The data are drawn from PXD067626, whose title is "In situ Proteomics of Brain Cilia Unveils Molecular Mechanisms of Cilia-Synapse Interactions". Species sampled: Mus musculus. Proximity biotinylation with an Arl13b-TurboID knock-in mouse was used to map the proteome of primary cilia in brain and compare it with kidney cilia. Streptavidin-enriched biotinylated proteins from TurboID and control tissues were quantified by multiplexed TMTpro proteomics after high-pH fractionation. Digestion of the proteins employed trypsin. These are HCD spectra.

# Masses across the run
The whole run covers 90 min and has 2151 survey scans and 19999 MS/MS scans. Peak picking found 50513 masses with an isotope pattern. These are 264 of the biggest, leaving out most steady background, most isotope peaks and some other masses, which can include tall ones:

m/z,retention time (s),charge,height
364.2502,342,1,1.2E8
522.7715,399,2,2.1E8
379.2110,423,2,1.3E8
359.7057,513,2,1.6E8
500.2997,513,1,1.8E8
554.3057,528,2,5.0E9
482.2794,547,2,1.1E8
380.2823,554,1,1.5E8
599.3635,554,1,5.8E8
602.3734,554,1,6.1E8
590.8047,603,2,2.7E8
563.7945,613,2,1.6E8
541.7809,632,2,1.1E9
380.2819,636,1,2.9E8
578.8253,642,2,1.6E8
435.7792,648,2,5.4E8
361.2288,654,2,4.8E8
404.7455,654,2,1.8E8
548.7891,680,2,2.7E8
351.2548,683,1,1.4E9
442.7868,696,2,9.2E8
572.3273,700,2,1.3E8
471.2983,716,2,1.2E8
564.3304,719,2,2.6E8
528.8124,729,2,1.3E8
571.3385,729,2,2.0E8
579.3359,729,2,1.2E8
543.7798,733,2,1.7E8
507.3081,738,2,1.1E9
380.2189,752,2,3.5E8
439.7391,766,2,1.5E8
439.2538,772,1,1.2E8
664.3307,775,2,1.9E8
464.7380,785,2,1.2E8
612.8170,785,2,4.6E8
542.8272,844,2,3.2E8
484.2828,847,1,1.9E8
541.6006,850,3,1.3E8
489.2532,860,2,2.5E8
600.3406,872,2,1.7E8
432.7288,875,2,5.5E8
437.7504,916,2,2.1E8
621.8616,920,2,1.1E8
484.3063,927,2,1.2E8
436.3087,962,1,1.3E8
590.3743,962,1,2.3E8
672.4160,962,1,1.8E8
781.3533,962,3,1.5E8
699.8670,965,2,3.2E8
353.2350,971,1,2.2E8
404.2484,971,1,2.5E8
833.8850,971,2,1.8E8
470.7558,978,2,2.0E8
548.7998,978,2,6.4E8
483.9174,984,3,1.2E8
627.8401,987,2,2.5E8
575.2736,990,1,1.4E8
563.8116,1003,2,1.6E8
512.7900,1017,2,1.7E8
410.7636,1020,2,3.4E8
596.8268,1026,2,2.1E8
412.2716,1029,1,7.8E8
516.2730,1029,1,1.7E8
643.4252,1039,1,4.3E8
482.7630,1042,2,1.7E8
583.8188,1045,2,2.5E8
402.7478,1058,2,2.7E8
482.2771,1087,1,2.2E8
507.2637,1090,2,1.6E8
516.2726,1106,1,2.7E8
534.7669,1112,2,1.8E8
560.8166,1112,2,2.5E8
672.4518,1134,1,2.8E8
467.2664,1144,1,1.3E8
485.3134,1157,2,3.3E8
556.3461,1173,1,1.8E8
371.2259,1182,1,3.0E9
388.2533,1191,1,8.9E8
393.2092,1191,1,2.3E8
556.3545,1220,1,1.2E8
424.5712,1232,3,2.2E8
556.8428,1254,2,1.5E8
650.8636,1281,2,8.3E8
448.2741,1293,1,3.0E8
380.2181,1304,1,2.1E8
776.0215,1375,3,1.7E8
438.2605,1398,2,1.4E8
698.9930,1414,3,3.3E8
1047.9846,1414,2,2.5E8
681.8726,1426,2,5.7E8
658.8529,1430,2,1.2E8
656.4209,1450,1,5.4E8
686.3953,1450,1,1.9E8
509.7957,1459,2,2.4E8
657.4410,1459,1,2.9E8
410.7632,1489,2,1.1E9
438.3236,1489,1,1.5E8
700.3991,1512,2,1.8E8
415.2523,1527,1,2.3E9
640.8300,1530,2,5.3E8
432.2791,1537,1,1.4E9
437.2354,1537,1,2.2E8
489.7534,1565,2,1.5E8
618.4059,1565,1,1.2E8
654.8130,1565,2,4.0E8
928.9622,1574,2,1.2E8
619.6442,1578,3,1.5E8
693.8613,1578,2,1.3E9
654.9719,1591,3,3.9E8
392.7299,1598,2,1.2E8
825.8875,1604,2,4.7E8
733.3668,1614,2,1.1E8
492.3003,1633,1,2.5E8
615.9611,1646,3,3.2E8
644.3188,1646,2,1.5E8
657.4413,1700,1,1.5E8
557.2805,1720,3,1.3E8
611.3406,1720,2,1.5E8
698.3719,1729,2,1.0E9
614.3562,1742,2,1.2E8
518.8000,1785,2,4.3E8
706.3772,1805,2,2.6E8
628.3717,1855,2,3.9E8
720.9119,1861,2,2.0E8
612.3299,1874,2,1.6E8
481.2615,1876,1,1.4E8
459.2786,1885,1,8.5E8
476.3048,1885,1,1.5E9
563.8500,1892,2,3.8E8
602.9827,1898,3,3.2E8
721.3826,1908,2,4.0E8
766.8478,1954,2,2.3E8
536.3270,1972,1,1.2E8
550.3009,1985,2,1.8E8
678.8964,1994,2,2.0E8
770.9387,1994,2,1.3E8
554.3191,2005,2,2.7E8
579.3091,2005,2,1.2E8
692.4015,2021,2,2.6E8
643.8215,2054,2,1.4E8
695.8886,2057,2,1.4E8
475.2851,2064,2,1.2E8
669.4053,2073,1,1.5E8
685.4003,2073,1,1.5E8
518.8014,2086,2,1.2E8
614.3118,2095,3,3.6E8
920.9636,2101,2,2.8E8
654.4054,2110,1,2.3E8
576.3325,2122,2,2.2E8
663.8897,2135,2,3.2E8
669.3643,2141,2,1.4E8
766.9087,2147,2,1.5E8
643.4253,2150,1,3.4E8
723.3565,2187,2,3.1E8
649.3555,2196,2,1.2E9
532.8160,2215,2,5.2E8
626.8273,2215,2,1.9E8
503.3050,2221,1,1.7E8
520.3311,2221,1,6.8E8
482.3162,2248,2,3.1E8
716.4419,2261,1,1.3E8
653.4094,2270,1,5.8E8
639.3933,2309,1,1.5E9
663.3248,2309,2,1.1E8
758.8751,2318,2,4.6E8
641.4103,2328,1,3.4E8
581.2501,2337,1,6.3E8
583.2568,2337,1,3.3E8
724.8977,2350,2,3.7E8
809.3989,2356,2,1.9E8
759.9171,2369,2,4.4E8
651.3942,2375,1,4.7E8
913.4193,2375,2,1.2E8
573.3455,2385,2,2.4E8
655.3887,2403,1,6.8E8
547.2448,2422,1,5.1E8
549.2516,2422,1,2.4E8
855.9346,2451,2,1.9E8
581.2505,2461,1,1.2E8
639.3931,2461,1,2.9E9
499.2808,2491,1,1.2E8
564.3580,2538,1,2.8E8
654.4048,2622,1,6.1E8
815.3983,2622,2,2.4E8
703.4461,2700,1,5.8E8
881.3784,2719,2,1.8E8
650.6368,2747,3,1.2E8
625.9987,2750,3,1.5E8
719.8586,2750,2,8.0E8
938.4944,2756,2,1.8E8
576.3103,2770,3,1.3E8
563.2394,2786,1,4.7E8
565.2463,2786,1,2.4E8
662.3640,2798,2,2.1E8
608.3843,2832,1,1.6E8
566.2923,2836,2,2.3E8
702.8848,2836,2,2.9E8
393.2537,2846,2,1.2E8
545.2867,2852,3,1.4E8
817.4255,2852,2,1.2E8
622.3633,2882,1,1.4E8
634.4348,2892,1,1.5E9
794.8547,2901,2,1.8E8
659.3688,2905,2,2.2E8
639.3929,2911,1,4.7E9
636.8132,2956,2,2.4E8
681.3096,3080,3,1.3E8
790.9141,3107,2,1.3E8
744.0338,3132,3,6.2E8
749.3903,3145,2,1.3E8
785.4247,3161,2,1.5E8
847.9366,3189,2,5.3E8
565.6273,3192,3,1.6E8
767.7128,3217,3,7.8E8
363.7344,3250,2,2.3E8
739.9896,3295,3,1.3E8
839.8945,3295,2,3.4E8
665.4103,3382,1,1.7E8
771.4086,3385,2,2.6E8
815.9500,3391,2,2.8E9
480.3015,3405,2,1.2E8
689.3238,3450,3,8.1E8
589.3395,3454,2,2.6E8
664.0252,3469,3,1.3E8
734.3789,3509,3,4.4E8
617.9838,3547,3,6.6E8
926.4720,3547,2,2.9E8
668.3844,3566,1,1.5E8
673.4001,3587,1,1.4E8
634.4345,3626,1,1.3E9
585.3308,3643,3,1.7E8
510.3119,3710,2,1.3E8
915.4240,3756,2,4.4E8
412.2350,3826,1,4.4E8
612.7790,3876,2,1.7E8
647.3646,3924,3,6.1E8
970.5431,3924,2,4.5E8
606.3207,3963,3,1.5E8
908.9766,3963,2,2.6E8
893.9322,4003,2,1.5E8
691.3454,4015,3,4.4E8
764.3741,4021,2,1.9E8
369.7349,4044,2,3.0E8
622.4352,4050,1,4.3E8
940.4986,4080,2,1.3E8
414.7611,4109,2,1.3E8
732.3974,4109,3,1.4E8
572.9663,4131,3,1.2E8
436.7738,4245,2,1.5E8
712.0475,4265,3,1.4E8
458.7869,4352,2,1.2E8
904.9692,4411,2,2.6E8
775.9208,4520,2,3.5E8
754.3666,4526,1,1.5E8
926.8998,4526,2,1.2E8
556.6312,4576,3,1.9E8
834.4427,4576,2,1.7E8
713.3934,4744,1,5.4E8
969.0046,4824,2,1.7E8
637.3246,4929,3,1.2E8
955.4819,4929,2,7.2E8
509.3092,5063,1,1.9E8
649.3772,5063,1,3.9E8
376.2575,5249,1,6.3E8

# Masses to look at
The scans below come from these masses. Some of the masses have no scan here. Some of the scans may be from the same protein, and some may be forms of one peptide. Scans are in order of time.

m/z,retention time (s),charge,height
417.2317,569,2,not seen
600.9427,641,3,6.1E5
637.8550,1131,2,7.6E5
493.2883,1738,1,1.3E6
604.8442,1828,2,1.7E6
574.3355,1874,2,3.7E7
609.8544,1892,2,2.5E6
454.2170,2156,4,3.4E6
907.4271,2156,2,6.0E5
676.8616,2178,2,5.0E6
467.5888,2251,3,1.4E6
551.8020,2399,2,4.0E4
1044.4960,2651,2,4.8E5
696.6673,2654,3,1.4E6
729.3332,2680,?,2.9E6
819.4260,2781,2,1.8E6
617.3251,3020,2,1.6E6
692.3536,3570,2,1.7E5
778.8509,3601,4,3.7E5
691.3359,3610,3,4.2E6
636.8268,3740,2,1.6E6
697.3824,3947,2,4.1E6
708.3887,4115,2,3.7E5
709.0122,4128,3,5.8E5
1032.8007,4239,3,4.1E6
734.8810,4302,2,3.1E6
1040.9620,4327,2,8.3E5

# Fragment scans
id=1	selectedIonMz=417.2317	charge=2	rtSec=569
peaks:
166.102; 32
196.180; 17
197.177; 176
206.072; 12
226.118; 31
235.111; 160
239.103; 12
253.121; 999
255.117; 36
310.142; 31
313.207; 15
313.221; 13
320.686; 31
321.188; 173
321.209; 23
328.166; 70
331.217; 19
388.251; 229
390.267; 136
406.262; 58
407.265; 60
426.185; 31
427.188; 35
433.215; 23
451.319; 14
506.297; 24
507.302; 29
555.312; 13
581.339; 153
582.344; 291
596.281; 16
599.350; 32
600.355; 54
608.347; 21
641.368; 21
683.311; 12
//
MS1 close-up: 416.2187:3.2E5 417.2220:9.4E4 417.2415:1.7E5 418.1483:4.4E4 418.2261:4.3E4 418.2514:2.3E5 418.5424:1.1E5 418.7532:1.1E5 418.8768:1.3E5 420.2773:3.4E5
Candidate sequences: unassigned

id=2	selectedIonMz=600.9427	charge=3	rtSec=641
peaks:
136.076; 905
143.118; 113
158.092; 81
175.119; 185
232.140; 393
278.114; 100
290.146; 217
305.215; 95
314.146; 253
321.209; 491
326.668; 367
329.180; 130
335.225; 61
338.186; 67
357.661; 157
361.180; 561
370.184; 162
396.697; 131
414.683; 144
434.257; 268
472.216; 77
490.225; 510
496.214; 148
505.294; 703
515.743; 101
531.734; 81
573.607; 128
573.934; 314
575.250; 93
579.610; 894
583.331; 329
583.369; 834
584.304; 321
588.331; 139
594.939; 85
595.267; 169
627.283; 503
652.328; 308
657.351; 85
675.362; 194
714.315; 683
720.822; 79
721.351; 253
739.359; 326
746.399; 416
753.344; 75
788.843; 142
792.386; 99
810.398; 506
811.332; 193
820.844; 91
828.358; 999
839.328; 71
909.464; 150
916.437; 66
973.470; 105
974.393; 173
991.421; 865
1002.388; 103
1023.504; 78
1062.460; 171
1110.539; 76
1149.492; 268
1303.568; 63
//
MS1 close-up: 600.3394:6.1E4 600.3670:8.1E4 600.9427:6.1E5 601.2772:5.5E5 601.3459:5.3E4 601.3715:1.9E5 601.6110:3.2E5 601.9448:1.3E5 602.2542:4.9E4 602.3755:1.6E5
Candidate sequences:
* (tmtpro)-EAM(ox)SAYNSHEEGR 99%
Peak identities: 175.119: y1, 232.140: y2, 361.180: y3, 490.225: y4, 627.283: y5, 314.146: y5++, 714.315: y6, 357.661: y6++, 828.358: y7, 414.683: y7++, 991.421: y8, 496.214: y8++, 1062.460: y9, 531.734: y9++, 1149.492: y10, 575.250: y10++, 434.257: b1, 505.294: b2, 652.328: b3, 739.359: b4, 810.398: b5, 973.470: b6, 720.822: b10++, 158.092: y1-NH3, 472.216: y4-H2O, 811.332: y7-NH3, 974.393: y8-NH3, 1303.568: y12-CH4SO, 588.331: b3-CH4SO, 675.362: b4-CH4SO, 721.351: b4-H2O, 746.399: b5-CH4SO, 792.386: b5-H2O, 909.464: b6-CH4SO, 1023.504: b7-CH4SO, 1110.539: b8-CH4SO, 579.610: parent-CH4SO+++, 594.939: parent-H2O+++, 595.267: parent-NH3+++, 278.114: internal YN, 136.076: Y immonium, 305.215: intact tag

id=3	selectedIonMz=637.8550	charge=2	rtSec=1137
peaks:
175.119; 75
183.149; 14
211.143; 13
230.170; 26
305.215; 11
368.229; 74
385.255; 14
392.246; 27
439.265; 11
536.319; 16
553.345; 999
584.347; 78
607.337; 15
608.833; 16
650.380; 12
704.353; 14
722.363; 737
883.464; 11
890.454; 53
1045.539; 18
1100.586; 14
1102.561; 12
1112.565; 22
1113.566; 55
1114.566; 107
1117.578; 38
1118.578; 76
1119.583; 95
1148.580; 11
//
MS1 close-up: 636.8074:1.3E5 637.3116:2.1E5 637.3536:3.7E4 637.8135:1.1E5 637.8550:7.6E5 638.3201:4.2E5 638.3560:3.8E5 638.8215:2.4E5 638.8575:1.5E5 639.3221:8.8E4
Candidate sequences:
* (tmtpro)-SSQDPAPIR 99%
Peak identities: 175.119: y1, 385.255: y3, 553.345: y5, 883.464: y8, 392.246: b1, 607.337: b3, 722.363: b4, 890.454: b6, 1100.586: b8, 368.229: y3-NH3, 439.265: y4-NH3, 536.319: y5-NH3, 704.353: b4-H2O, 183.149: internal PI-CO, 211.143: internal PI, 305.215: intact tag

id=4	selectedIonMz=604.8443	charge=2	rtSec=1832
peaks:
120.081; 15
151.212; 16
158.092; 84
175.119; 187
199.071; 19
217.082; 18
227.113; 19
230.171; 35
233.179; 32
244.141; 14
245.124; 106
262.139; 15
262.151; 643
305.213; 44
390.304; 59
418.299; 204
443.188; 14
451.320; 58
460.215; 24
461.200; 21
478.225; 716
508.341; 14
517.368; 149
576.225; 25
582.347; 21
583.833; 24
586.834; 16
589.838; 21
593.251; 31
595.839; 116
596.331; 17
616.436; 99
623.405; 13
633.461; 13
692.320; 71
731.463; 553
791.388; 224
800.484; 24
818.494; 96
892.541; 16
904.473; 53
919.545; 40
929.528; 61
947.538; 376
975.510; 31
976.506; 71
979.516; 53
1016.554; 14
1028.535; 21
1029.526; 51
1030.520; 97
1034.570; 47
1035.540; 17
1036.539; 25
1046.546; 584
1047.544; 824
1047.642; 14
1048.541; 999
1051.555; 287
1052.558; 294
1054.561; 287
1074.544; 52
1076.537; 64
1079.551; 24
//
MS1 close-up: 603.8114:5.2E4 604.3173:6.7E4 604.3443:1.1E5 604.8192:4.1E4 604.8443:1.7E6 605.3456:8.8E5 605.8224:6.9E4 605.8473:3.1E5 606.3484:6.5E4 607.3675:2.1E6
Candidate sequences:
* (tmtpro)-IVVDSESR 99%
Peak identities: 175.119: y1, 262.151: y2, 478.225: y4, 593.251: y5, 692.320: y6, 791.388: y7, 418.299: b1, 517.368: b2, 616.436: b3, 731.463: b4, 818.494: b5, 947.538: b6, 1034.570: b7, 158.092: y1-NH3, 244.141: y2-H2O, 245.124: y2-NH3, 460.215: y4-H2O, 461.200: y4-NH3, 576.225: y5-NH3, 800.484: b5-H2O, 929.528: b6-H2O, 1016.554: b7-H2O, 390.304: a1, 919.545: a6, 595.839: parent-H2O++, 596.331: parent-NH3++, 199.071: internal SE-H2O, 217.082: internal SE, 305.213: intact tag

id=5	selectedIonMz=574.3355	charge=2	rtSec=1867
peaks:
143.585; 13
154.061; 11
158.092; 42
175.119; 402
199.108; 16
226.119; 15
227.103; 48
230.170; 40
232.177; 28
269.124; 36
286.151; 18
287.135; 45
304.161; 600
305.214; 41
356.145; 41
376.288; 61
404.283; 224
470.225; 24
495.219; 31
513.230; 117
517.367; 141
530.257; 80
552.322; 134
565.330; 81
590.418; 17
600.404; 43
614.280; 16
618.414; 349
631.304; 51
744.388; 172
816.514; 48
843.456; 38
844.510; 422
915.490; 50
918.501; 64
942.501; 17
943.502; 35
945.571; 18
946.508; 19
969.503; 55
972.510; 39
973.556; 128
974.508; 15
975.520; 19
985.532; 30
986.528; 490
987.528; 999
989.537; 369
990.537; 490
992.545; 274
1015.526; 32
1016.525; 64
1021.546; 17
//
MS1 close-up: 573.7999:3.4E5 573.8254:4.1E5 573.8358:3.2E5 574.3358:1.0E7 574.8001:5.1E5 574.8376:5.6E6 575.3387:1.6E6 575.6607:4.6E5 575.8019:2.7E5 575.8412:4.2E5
Candidate sequences:
* (tmtpro)-VLTPEER 98%
Peak identities: 175.119: y1, 304.161: y2, 530.257: y4, 631.304: y5, 744.388: y6, 404.283: b1, 517.367: b2, 618.414: b3, 844.510: b5, 973.556: b6, 158.092: y1-NH3, 286.151: y2-H2O, 287.135: y2-NH3, 513.230: y4-NH3, 614.280: y5-NH3, 600.404: b3-H2O, 376.288: a1, 590.418: a3, 816.514: a5, 565.330: parent-H2O++, 199.108: internal TP, 227.103: internal PE, 356.145: internal PEE, 305.214: intact tag

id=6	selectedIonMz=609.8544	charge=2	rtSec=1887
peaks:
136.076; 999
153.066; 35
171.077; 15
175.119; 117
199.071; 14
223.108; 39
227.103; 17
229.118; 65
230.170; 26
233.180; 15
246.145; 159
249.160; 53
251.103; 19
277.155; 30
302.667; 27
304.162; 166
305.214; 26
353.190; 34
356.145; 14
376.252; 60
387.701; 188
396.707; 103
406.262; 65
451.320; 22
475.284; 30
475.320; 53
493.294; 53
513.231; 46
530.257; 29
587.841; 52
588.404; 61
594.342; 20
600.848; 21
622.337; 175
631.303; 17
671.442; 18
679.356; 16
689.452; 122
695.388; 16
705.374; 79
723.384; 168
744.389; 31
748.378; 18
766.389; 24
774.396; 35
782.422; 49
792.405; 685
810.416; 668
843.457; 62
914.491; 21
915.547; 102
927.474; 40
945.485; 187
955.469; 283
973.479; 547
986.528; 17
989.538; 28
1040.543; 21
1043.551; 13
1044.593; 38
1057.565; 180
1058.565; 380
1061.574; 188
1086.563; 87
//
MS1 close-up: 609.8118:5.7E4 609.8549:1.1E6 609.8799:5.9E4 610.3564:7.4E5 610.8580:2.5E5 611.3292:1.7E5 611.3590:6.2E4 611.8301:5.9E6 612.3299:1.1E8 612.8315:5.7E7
Compared with scan 5, this peptide measures about 71.04 Da heavier. The peaks in common include that scan's y1, y2, y4, y5 and y6. Moved by the same mass: that scan's b1 to 475.320 (b2 here), b2 to 588.404 (b3 here), b3 to 689.452 (b4 here), b5 to 915.547 (b6 here), b6 to 1044.593 (b7 here).
Candidate sequences:
* (tmtpro)-AVLTPEER 80%
* other 20%
Peak identities: 175.119: y1, 304.162: y2, 530.257: y4, 631.303: y5, 744.389: y6, 843.457: y7, 376.252: b1, 475.320: b2, 588.404: b3, 689.452: b4, 915.547: b6, 1044.593: b7, 513.231: y4-NH3, 671.442: b4-H2O, 600.848: parent-H2O++, 305.214: intact tag

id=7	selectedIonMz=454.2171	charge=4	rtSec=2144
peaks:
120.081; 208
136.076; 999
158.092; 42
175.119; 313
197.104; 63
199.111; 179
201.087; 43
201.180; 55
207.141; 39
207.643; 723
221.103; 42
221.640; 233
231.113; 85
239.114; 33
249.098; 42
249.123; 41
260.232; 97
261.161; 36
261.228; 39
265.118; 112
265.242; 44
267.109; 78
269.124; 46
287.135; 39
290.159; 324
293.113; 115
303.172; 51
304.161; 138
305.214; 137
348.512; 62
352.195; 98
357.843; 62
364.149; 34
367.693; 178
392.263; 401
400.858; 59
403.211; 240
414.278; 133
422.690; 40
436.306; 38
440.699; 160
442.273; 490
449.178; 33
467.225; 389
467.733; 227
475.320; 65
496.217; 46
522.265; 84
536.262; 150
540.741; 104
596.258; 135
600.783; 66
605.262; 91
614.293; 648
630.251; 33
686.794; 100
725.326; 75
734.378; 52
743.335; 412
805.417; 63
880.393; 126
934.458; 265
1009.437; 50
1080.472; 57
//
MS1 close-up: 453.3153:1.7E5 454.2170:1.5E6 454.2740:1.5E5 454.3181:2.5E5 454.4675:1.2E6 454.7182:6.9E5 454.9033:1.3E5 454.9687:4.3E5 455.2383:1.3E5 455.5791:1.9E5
Candidate sequences:
* (tmtpro)-HYEAEHEFYER 99%
Peak identities: 175.119: y1, 304.161: y2, 467.225: y3, 614.293: y4, 743.335: y5, 880.393: y6, 440.699: y6++, 1009.437: y7, 1080.472: y8, 540.741: y8++, 605.262: y9++, 686.794: y10++, 442.273: b1, 221.640: b1++, 303.172: b2++, 734.378: b3, 367.693: b3++, 805.417: b4, 403.211: b4++, 934.458: b5, 467.733: b5++, 536.262: b6++, 357.843: b6+++, 600.783: b7++, 400.858: b7+++, 158.092: y1-NH3, 287.135: y2-NH3, 725.326: y5-H2O, 496.217: y7-H2O++, 596.258: y9-H2O++, 414.278: a1, 201.087: internal EA, 239.114: internal EH-CO, 249.098: internal EH-H2O, 265.118: internal YE-CO, 267.109: internal EH, 293.113: internal YE, 364.149: internal YEA, 120.081: F immonium, 136.076: Y immonium, 305.214: intact tag

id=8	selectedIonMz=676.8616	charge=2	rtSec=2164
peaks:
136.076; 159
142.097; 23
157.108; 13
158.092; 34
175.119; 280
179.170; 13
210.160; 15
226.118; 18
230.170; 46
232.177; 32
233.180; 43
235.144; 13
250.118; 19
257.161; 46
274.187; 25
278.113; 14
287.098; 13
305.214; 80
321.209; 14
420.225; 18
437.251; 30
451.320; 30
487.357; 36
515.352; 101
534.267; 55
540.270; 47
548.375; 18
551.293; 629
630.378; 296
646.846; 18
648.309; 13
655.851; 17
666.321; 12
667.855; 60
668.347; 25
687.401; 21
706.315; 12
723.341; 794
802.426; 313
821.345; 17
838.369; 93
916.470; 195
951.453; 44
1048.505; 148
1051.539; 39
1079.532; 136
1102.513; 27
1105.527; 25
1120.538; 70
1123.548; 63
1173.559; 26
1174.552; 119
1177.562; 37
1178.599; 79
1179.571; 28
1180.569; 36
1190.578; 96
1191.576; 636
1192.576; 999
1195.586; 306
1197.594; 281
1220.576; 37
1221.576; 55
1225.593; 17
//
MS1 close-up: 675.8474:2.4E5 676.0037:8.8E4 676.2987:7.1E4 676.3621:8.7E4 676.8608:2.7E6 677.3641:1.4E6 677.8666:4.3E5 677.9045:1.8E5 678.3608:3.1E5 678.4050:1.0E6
Candidate sequences:
* (tmtpro)-PIDGDNYVR 99%
Peak identities: 175.119: y1, 274.187: y2, 437.251: y3, 551.293: y4, 666.321: y5, 723.341: y6, 838.369: y7, 951.453: y8, 515.352: b2, 630.378: b3, 687.401: b4, 802.426: b5, 916.470: b6, 1079.532: b7, 1178.599: b8, 157.108: y1-H2O, 158.092: y1-NH3, 257.161: y2-NH3, 420.225: y3-NH3, 534.267: y4-NH3, 648.309: y5-H2O, 706.315: y6-NH3, 821.345: y7-NH3, 487.357: a2, 1051.539: a7, 667.855: parent-H2O++, 668.347: parent-NH3++, 250.118: internal NY-CO, 278.113: internal NY, 287.098: internal GDN, 136.076: Y immonium, 305.214: intact tag

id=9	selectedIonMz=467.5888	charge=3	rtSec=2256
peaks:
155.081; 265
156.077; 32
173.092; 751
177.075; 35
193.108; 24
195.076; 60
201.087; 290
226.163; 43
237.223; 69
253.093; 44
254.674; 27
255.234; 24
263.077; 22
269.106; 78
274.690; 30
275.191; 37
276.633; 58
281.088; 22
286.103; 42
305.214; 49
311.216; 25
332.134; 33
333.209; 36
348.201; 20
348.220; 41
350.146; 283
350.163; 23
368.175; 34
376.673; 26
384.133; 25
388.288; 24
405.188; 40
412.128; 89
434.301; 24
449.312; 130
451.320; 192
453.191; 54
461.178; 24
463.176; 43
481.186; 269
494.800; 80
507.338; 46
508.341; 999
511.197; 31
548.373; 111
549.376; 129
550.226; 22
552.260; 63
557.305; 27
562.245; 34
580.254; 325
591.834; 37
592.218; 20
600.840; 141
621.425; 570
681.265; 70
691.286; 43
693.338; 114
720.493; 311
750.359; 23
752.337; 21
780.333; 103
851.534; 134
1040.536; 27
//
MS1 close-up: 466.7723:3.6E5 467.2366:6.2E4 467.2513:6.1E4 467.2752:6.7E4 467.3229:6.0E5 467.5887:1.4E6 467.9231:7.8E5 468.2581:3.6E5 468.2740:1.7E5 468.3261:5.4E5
Candidate sequences:
* AEPDHMVLGK(tmtpro) 99%
Peak identities: 451.320: y1, 226.163: y1++, 508.341: y2, 254.674: y2++, 621.425: y3, 311.216: y3++, 720.493: y4, 851.534: y5, 494.800: y6++, 600.840: y8++, 201.087: b2, 550.226: b5, 681.265: b6, 780.333: b7, 591.834: y8-H2O++, 332.134: b6-H2O++, 173.092: a2, 752.337: a7, 253.093: internal DH, 269.106: internal HM, 350.146: internal PDH, 368.175: internal HMV, 384.133: internal DHM, 481.186: internal PDHM, 580.254: internal PDHMV, 693.338: internal PDHMVL, 305.214: intact tag

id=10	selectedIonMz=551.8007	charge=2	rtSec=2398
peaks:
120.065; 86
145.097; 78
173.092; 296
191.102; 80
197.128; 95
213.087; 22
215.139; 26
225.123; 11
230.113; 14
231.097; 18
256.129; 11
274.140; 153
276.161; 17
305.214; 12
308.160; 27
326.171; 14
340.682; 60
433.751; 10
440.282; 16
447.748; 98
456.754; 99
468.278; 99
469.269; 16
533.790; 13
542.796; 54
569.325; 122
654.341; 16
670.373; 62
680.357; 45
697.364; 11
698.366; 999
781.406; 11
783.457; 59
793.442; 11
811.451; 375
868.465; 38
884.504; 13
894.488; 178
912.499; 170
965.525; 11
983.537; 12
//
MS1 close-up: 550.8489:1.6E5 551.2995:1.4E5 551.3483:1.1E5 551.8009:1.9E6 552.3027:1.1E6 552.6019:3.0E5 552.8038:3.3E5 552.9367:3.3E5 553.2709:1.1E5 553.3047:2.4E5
Candidate sequences:
* (tmtpro)-YTEITAT 99%
Peak identities: 120.065: y1, 191.102: y2, 468.278: b1, 569.325: b2, 698.366: b3, 811.451: b4, 912.499: b5, 983.537: b6, 173.092: y2-H2O, 274.140: y3-H2O, 680.357: b3-H2O, 793.442: b4-H2O, 894.488: b5-H2O, 965.525: b6-H2O, 440.282: a1, 670.373: a3, 783.457: a4, 884.504: a5, 542.796: parent-H2O++, 197.128: internal IT-H2O, 213.087: internal TE-H2O, 215.139: internal IT, 231.097: internal TE, 305.214: intact tag

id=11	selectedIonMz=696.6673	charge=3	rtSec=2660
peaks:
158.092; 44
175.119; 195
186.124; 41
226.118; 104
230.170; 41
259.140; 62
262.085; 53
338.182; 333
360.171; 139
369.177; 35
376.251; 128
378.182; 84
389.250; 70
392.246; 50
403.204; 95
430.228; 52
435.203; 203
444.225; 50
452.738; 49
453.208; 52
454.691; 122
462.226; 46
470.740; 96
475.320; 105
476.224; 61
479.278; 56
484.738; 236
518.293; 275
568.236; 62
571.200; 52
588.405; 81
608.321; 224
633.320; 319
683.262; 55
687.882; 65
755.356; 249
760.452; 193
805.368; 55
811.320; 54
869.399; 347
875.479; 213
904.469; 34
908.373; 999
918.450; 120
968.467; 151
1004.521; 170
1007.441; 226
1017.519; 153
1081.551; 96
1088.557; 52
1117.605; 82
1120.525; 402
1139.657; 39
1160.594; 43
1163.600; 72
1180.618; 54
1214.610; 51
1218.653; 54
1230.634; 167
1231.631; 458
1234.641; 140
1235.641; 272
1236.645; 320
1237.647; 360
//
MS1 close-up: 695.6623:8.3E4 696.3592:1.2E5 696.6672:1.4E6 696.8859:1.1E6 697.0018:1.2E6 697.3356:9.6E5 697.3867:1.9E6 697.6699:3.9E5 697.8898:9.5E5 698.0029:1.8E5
Candidate sequences:
* (tmtpro)-SSEM(ox)NVLVPQDDDYR 99%
Peak identities: 175.119: y1, 338.182: y2, 453.208: y3, 568.236: y4, 683.262: y5, 811.320: y6, 908.373: y7, 454.691: y7++, 1007.441: y8, 1120.525: y9, 805.368: y13++, 392.246: b1, 479.278: b2, 608.321: b3, 755.356: b4, 869.399: b5, 968.467: b6, 1081.551: b7, 1180.618: b8, 158.092: y1-NH3, 435.203: y3-H2O, 904.469: b6-CH4SO, 1163.600: b8-NH3, 226.118: internal PQ, 262.085: internal M(ox)N, 571.200: internal PQDDD
Probably mixed in: (tmtpro)-AVLGDDEITR/2 at m/z 696.89, with 389.250: y3, 475.320: b2, 518.293: y4, 588.405: b3, 633.320: y5, 760.452: b5, 875.479: b6, 918.450: y8, 1004.521: b7, 1017.519: y9, 1117.605: b8, 1218.653: b9

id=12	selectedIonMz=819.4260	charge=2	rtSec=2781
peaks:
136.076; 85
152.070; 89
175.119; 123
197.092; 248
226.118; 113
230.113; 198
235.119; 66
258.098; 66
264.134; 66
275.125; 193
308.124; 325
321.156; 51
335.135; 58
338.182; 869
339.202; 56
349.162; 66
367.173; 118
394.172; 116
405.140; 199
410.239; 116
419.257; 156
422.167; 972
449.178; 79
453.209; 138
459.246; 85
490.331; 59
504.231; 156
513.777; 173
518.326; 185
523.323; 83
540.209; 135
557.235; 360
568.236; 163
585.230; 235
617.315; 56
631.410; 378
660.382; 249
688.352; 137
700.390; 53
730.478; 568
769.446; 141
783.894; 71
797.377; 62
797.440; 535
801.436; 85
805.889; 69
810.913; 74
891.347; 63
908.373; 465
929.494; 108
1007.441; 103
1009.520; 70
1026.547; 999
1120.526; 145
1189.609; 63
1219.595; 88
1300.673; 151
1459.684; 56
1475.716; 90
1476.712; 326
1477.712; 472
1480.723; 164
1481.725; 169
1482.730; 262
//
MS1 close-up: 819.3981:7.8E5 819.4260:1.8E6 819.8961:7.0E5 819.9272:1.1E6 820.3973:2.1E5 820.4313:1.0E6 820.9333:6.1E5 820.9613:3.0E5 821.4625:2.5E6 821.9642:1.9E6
Compared with scan 11, this peptide measures about 450.14 Da lighter. Recurring here: that scan's y1, y2, y3, y4, y7, y8 and y9. Shifted by that mass: scan 11's b5 to 419.257 (b1 here), b6 to 518.326 (b2 here), b7 to 631.410 (b3 here), b8 to 730.478 (b4 here).
Candidate sequences:
* (tmtpro)-NVLVPQDDDYR 99%
Peak identities: 175.119: y1, 338.182: y2, 453.209: y3, 568.236: y4, 908.373: y7, 1007.441: y8, 1120.526: y9, 1219.595: y10, 419.257: b1, 518.326: b2, 631.410: b3, 730.478: b4, 1300.673: b9, 321.156: y2-NH3, 891.347: y7-NH3, 490.331: a2, 810.913: parent-NH3++, 136.076: Y immonium

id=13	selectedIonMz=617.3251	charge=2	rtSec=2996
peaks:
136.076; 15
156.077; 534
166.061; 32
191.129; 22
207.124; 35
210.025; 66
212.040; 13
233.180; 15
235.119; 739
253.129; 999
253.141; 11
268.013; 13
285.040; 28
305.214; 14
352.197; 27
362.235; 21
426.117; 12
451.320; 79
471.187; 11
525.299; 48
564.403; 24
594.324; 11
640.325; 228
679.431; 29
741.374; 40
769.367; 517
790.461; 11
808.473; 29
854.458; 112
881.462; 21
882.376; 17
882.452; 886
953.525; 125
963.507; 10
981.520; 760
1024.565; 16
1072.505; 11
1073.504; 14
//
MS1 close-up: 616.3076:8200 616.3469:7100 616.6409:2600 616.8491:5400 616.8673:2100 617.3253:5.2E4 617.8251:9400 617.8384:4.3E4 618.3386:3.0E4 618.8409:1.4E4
Candidate sequences:
* (tmtpro)-GYDELVPH 99%
Peak identities: 156.077: y1, 253.129: y2, 352.197: y3, 594.324: y5, 362.235: b1, 525.299: b2, 640.325: b3, 769.367: b4, 882.452: b5, 981.520: b6, 235.119: y2-H2O, 963.507: b6-H2O, 741.374: a4, 854.458: a5, 953.525: a6, 136.076: Y immonium, 305.214: intact tag

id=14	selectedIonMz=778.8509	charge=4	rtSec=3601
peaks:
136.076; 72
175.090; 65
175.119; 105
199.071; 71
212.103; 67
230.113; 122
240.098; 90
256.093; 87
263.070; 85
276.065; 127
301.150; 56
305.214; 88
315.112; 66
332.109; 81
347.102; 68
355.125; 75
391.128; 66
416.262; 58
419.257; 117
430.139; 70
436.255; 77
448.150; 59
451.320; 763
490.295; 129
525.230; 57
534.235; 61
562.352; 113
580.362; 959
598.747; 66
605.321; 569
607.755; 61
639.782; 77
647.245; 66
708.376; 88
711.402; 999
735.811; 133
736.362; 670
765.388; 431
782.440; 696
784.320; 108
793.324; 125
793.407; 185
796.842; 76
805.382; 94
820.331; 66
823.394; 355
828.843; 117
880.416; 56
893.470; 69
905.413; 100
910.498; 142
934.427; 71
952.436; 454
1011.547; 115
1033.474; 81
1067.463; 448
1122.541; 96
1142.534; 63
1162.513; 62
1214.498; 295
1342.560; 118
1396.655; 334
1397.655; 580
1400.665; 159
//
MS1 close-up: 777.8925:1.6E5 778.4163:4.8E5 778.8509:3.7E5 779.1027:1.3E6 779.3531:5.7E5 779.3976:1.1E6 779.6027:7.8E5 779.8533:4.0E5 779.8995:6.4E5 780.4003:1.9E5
Candidate sequences:
* (tmtpro)-NADMSEDM(ox)QQDAVDC(cam)ATQAMEK(tmtpro) 99%
Peak identities: 451.320: y1, 580.362: y2, 711.402: y3, 782.440: y4, 910.498: y5, 1011.547: y6, 419.257: b1, 490.295: b2, 605.321: b3, 736.362: b4, 823.394: b5, 952.436: b6, 1067.463: b7, 1214.498: b8, 1342.560: b9, 562.352: y2-H2O, 893.470: y5-NH3, 805.382: b5-H2O, 934.427: b6-H2O, 212.103: internal TQ-H2O, 230.113: internal TQ, 263.070: internal DM(ox), 276.065: internal DC(cam), 301.150: internal ATQ, 332.109: internal SED, 347.102: internal DC(cam)A, 391.128: internal DM(ox)Q, 448.150: internal DC(cam)AT, 305.214: intact tag
Probably mixed in: (tmtpro)-MLEDGYEQLR/2 at m/z 779.40, with 175.119: y1, 416.262: y3, 765.388: y6, 793.407: b4, 880.416: y7, 1122.541: y9, 1142.534: b7

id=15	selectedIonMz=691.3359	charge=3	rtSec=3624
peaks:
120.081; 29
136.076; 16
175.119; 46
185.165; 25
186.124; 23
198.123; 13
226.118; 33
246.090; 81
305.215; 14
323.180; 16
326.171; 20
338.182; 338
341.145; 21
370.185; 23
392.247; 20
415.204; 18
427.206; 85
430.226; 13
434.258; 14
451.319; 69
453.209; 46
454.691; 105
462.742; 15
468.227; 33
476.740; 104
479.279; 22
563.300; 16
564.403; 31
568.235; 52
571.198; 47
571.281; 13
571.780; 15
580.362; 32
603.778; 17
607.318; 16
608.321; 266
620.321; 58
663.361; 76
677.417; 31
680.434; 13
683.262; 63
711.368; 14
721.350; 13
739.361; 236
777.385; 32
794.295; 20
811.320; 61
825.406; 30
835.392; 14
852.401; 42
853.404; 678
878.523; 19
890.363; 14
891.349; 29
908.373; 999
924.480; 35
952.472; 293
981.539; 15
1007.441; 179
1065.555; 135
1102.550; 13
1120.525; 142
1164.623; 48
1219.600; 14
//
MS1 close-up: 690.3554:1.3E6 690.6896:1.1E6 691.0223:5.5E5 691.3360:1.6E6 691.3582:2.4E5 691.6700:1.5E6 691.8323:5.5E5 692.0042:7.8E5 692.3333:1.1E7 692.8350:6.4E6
Compared with scan 11, this peptide measures about 15.99 Da lighter. Recurring here: that scan's y3, y4, y5, y6, y7, y7++, y8 and y9. Shifted by that mass: that scan's b4 to 739.361, b5 to 853.404, b6 to 952.472, b7 to 1065.555, b8 to 1164.623.
Candidate sequences:
* (tmtpro)-SSEMNVLVPQDDDYR 99%
Peak identities: 175.119: y1, 338.182: y2, 453.209: y3, 568.235: y4, 683.262: y5, 811.320: y6, 908.373: y7, 454.691: y7++, 1007.441: y8, 1120.525: y9, 1219.600: y10, 392.247: b1, 479.279: b2, 608.321: b3, 739.361: b4, 853.404: b5, 952.472: b6, 1065.555: b7, 1164.623: b8, 794.295: y6-NH3, 890.363: y7-H2O, 891.349: y7-NH3, 721.350: b4-H2O, 835.392: b5-H2O, 711.368: a4, 825.406: a5, 924.480: a6, 198.123: internal PQ-CO, 226.118: internal PQ, 246.090: internal MN, 341.145: internal PQD, 571.198: internal PQDDD, 136.076: Y immonium, 305.215: intact tag

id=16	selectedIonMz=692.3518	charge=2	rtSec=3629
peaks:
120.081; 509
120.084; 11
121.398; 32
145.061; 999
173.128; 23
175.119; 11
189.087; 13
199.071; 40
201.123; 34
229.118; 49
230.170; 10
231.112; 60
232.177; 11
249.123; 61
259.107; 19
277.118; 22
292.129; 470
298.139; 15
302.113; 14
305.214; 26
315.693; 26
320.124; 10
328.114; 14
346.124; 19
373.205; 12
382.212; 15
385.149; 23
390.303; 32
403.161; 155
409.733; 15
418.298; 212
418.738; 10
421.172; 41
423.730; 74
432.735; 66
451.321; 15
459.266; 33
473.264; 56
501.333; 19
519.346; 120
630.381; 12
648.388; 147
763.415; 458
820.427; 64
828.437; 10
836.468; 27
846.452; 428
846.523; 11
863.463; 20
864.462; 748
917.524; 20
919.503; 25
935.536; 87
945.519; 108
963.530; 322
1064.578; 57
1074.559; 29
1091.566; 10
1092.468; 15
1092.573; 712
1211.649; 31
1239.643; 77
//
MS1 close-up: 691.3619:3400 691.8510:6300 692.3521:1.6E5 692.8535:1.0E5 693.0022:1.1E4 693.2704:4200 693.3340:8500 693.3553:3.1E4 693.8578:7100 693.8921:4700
Candidate sequences:
* (tmtpro)-ITEDTVEFGS(-h2o) 90%
Peak identities: 145.061: y2, 292.129: y3, 421.172: y4, 418.298: b1, 519.346: b2, 648.388: b3, 763.415: b4, 864.462: b5, 963.530: b6, 1092.573: b7, 1239.643: b8, 403.161: y4-H2O, 501.333: b2-H2O, 630.381: b3-H2O, 846.452: b5-H2O, 945.519: b6-H2O, 1074.559: b7-H2O, 390.303: a1, 836.468: a5, 935.536: a6, 1064.578: a7, 1211.649: a8, 173.128: internal TV-CO, 201.123: internal TV, 229.118: internal VE, 249.123: internal EF-CO, 259.107: internal EF-H2O, 277.118: internal EF, 328.114: internal TED-H2O, 346.124: internal TED, 120.081: F immonium, 305.214: intact tag

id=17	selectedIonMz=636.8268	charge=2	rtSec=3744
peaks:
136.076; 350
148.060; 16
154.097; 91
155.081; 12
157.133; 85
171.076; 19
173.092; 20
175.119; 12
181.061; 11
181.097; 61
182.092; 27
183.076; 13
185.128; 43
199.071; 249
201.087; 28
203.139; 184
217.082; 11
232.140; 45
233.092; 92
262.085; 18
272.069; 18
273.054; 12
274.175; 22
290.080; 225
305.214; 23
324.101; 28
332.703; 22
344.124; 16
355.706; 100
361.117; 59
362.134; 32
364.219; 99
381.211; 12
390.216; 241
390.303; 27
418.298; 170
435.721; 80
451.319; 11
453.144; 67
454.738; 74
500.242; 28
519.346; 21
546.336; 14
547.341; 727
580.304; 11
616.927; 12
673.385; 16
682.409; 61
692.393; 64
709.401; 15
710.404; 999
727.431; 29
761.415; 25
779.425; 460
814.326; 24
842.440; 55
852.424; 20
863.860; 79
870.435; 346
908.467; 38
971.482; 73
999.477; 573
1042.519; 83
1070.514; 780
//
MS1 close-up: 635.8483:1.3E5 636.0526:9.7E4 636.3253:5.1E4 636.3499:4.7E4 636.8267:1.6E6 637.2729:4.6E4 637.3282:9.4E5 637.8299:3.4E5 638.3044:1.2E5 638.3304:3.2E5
Candidate sequences:
* (tmtpro)-LEYC(cam)EALA 99%
Peak identities: 203.139: y2, 274.175: y3, 418.298: b1, 547.341: b2, 710.404: b3, 870.435: b4, 999.477: b5, 1070.514: b6, 185.128: y2-H2O, 692.393: b3-H2O, 852.424: b4-H2O, 390.303: a1, 519.346: a2, 682.409: a3, 842.440: a4, 971.482: a5, 1042.519: a6, 173.092: internal EA-CO, 183.076: internal EA-H2O, 201.087: internal EA, 262.085: internal C(cam)E-CO, 272.069: internal C(cam)E-H2O, 290.080: internal C(cam)E, 324.101: internal YC(cam), 361.117: internal C(cam)EA, 453.144: internal EYC(cam), 136.076: Y immonium, 305.214: intact tag

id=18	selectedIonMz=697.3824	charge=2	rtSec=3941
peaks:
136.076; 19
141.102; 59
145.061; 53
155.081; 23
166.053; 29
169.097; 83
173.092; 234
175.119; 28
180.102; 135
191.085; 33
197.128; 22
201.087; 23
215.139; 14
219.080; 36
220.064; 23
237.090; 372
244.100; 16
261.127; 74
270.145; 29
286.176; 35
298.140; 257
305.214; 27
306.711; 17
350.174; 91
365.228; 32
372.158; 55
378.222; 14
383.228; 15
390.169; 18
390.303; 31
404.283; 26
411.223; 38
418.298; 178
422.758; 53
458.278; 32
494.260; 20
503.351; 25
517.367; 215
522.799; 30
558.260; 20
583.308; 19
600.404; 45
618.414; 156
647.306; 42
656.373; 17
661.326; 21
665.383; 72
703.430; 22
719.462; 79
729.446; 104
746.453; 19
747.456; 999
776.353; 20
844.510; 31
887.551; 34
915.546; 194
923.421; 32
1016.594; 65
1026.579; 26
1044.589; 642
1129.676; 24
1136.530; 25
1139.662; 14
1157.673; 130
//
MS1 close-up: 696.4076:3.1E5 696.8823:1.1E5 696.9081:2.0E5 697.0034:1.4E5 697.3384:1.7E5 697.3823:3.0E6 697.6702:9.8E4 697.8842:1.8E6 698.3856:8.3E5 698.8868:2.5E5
Candidate sequences:
* (tmtpro)-LVTEPAEIM(ox)A 99%
Peak identities: 237.090: y2, 350.174: y3, 647.306: y6, 776.353: y7, 418.298: b1, 517.367: b2, 618.414: b3, 747.456: b4, 844.510: b5, 915.546: b6, 1044.589: b7, 1157.673: b8, 173.092: y2-CH4SO, 219.080: y2-H2O, 286.176: y3-CH4SO, 583.308: y6-CH4SO, 600.404: b3-H2O, 729.446: b4-H2O, 1026.579: b7-H2O, 1139.662: b8-H2O, 390.303: a1, 719.462: a4, 887.551: a6, 1016.594: a7, 1129.676: a8, 665.383: parent-CH4SO++, 141.102: internal PA-CO, 169.097: internal PA, 201.087: internal AE, 261.127: internal IM(ox), 298.140: internal EPA, 372.158: internal EIM(ox)-H2O, 390.169: internal EIM(ox), 411.223: internal PAEI, 558.260: internal PAEIM(ox), 305.214: intact tag

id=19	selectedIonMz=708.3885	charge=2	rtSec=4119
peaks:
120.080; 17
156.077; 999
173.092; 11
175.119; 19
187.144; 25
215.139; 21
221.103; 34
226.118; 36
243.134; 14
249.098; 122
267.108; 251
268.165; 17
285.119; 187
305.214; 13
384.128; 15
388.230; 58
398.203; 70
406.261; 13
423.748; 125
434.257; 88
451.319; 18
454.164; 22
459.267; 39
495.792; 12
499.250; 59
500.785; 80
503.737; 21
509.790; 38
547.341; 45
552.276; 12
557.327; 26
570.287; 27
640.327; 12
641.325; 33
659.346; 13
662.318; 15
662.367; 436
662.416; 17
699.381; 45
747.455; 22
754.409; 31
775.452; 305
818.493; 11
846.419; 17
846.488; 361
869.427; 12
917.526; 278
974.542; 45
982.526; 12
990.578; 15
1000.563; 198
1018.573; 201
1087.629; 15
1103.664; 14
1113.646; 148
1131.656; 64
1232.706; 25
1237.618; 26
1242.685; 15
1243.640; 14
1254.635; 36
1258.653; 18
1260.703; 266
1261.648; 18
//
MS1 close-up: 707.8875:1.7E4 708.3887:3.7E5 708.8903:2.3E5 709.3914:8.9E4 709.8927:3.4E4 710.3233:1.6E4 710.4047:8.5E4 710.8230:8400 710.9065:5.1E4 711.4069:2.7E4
Candidate sequences:
* (tmtpro)-EIDIAATLEH 99%
Peak identities: 156.077: y1, 285.119: y2, 398.203: y3, 499.250: y4, 570.287: y5, 641.325: y6, 754.409: y7, 869.427: y8, 982.526: y9, 434.257: b1, 547.341: b2, 662.367: b3, 775.452: b4, 846.488: b5, 917.526: b6, 1018.573: b7, 1131.656: b8, 1260.703: b9, 267.108: y2-H2O, 552.276: y5-H2O, 1000.563: b7-H2O, 1113.646: b8-H2O, 1242.685: b9-H2O, 406.261: a1, 747.455: a4, 818.493: a5, 990.578: a7, 1103.664: a8, 1232.706: a9, 699.381: parent-H2O++, 173.092: internal AT, 187.144: internal TL-CO, 215.139: internal TL, 243.134: internal LE, 305.214: intact tag

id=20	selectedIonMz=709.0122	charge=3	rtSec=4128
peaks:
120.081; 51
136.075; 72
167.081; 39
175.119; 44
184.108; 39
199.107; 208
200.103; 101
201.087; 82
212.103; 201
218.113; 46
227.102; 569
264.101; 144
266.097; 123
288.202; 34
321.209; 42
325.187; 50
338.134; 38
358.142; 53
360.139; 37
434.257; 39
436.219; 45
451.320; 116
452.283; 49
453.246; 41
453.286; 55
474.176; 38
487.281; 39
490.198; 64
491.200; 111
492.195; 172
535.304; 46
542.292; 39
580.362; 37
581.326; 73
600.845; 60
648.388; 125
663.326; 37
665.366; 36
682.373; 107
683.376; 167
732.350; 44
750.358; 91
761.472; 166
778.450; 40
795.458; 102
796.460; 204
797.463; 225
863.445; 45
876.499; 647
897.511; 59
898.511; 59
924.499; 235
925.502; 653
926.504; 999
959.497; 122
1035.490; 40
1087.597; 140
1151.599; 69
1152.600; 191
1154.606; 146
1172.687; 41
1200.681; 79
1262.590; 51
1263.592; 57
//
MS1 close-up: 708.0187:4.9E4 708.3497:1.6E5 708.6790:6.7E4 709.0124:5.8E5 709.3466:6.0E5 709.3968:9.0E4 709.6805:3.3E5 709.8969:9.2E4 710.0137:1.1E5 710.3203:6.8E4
Candidate sequences:
* (tmtpro)-DENSIN(deam)GMPNMTVELR 80%
* other 20%
Peak identities: 175.119: y1, 288.202: y2, 959.497: y8, 1262.590: y11, 663.326: b3, 750.358: b4, 863.445: b5, 1035.490: b7, 1263.592: b9, 732.350: b4-H2O

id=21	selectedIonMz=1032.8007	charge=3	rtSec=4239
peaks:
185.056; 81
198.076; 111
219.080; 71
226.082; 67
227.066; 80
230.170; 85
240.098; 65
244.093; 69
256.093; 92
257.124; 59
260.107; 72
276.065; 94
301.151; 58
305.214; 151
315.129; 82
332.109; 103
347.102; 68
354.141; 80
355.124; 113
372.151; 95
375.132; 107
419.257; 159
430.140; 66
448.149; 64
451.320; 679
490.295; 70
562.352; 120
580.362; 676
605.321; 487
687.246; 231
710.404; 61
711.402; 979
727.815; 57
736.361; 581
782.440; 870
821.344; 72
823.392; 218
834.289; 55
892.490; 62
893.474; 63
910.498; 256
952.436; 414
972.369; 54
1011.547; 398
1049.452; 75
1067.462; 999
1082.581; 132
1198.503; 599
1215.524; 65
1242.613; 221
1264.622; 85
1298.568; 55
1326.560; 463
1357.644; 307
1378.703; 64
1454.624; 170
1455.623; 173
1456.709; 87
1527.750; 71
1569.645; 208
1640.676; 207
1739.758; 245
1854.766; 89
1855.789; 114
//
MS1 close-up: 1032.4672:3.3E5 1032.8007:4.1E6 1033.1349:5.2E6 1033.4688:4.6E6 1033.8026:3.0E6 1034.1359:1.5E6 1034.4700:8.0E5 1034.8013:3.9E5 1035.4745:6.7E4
Relative to scan 14, the neutral mass is about 15.99 Da lighter. Recurring here: that scan's b6, b7, y1, y2, y3, y4, y5 and y6. Shifted by that mass: that scan's b8 to 1198.503, b9 to 1326.560.
Candidate sequences:
* (tmtpro)-NADMSEDMQQDAVDC(cam)ATQAMEK(tmtpro) 99%
Peak identities: 451.320: y1, 580.362: y2, 711.402: y3, 782.440: y4, 910.498: y5, 1011.547: y6, 1082.581: y7, 1242.613: y8, 1357.644: y9, 1456.709: y10, 1527.750: y11, 419.257: b1, 490.295: b2, 605.321: b3, 736.361: b4, 823.392: b5, 952.436: b6, 1067.462: b7, 1198.503: b8, 1326.560: b9, 1454.624: b10, 1569.645: b11, 1640.676: b12, 1739.758: b13, 1854.766: b14, 562.352: y2-H2O, 892.490: y5-H2O, 893.474: y5-NH3, 1049.452: b7-H2O, 1298.568: a9, 219.080: internal MS, 244.093: internal QD, 257.124: internal QQ, 260.107: internal MQ, 276.065: internal DC(cam), 301.151: internal ATQ, 315.129: internal QDA, 332.109: internal SED, 347.102: internal DC(cam)A, 372.151: internal QQD, 375.132: internal DMQ, 448.149: internal DC(cam)AT, 305.214: intact tag, 1455.623: b10 isotope

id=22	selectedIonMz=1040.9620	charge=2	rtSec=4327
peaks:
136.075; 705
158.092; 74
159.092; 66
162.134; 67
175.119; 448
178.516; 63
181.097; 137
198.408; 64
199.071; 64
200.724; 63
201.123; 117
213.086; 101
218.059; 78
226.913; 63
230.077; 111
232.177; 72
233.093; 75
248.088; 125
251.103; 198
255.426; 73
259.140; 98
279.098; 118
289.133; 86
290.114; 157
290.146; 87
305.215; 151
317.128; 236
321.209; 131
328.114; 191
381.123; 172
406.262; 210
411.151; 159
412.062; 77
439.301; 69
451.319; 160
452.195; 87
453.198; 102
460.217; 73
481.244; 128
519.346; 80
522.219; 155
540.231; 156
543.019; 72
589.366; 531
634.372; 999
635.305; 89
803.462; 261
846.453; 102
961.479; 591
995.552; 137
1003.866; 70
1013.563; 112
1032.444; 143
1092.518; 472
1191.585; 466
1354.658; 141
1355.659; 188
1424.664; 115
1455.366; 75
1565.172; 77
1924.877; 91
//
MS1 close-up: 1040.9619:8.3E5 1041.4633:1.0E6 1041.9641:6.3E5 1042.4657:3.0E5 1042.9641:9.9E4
Candidate sequences:
* (tmtpro)-TLDPDDMVYC(cam)GVYDN 99%
Peak identities: 248.088: y2, 411.151: y3, 406.262: b1, 519.346: b2, 634.372: b3, 846.453: b5, 961.479: b6, 1092.518: b7, 1191.585: b8, 1354.658: b9, 230.077: y2-H2O, 1032.444: parent-NH3++, 213.086: internal DP, 218.059: internal C(cam)G, 251.103: internal YD-CO, 279.098: internal YD, 317.128: internal C(cam)GV, 328.114: internal DPD, 381.123: internal YC(cam)G, 136.075: Y immonium, 305.215: intact tag, 1355.659: b9 isotope

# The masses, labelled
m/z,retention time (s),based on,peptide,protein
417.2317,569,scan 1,unassigned,-
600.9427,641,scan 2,(tmtpro)-EAM(ox)SAYNSHEEGR,Agl
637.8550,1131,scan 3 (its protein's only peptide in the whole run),(tmtpro)-SSQDPAPIR,Pccb (rests on one peptide)
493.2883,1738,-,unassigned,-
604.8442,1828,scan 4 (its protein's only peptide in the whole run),(tmtpro)-IVVDSESR,Rbm26 (rests on one peptide)
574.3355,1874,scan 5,(tmtpro)-VLTPEER,Epm2aip1
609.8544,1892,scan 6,(tmtpro)-AVLTPEER (uncertain),"Epm2aip1, if the peptide is right"
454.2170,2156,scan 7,(tmtpro)-HYEAEHEFYER,Epm2aip1
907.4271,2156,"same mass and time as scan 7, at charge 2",(tmtpro)-HYEAEHEFYER,Epm2aip1
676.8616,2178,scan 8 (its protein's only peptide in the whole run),(tmtpro)-PIDGDNYVR,Rictor (rests on one peptide)
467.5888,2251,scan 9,AEPDHMVLGK(tmtpro),Iars1
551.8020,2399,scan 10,(tmtpro)-YTEITAT,Agl
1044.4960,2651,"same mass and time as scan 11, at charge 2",(tmtpro)-SSEM(ox)NVLVPQDDDYR,Cap2
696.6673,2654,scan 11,(tmtpro)-SSEM(ox)NVLVPQDDDYR,Cap2
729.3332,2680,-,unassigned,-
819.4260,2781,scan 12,(tmtpro)-NVLVPQDDDYR,Cap2
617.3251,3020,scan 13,(tmtpro)-GYDELVPH,Agl
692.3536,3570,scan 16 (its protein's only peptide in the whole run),(tmtpro)-ITEDTVEFGS(-h2o),Abcd3 (rests on one peptide)
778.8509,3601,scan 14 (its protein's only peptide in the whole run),(tmtpro)-NADMSEDM(ox)QQDAVDC(cam)ATQAMEK(tmtpro),Dynll2 (rests on one peptide)
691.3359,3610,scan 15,(tmtpro)-SSEMNVLVPQDDDYR,Cap2
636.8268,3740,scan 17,(tmtpro)-LEYC(cam)EALA,Dars1
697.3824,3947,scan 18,(tmtpro)-LVTEPAEIM(ox)A,Cap2
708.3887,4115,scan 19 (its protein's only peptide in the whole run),(tmtpro)-EIDIAATLEH,Ptprn (or a close relative) (rests on one peptide)
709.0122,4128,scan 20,(tmtpro)-DENSIN(deam)GMPNMTVELR (uncertain),"Agl, if the peptide is right"
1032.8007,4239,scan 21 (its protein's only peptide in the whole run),(tmtpro)-NADMSEDMQQDAVDC(cam)ATQAMEK(tmtpro),Dynll2 (rests on one peptide)
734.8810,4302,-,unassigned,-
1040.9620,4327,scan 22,(tmtpro)-TLDPDDMVYC(cam)GVYDN,Agl

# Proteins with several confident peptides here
- Scans 2, 10, 13 and 22: 4 peptides of Glycogen debranching enzyme (Agl, F8VPN4). These scans cover residues 512-518, 579-591, 659-666 and 1416-1430 of its 1532 residues. Scan 20 may belong here too.
- Scans 5 and 7: 2 peptides of EPM2A-interacting protein 1 (Epm2aip1, Q8VEH5). These scans cover residues 57-67 and 91-97 of its 606 residues. Scan 6 may belong here too.
- Scans 11, 12, 15 and 18: 3 peptides of Adenylyl cyclase-associated protein 2 (Cap2, Q9CYT6). These scans cover residues 436-450 and 467-476 of its 476 residues.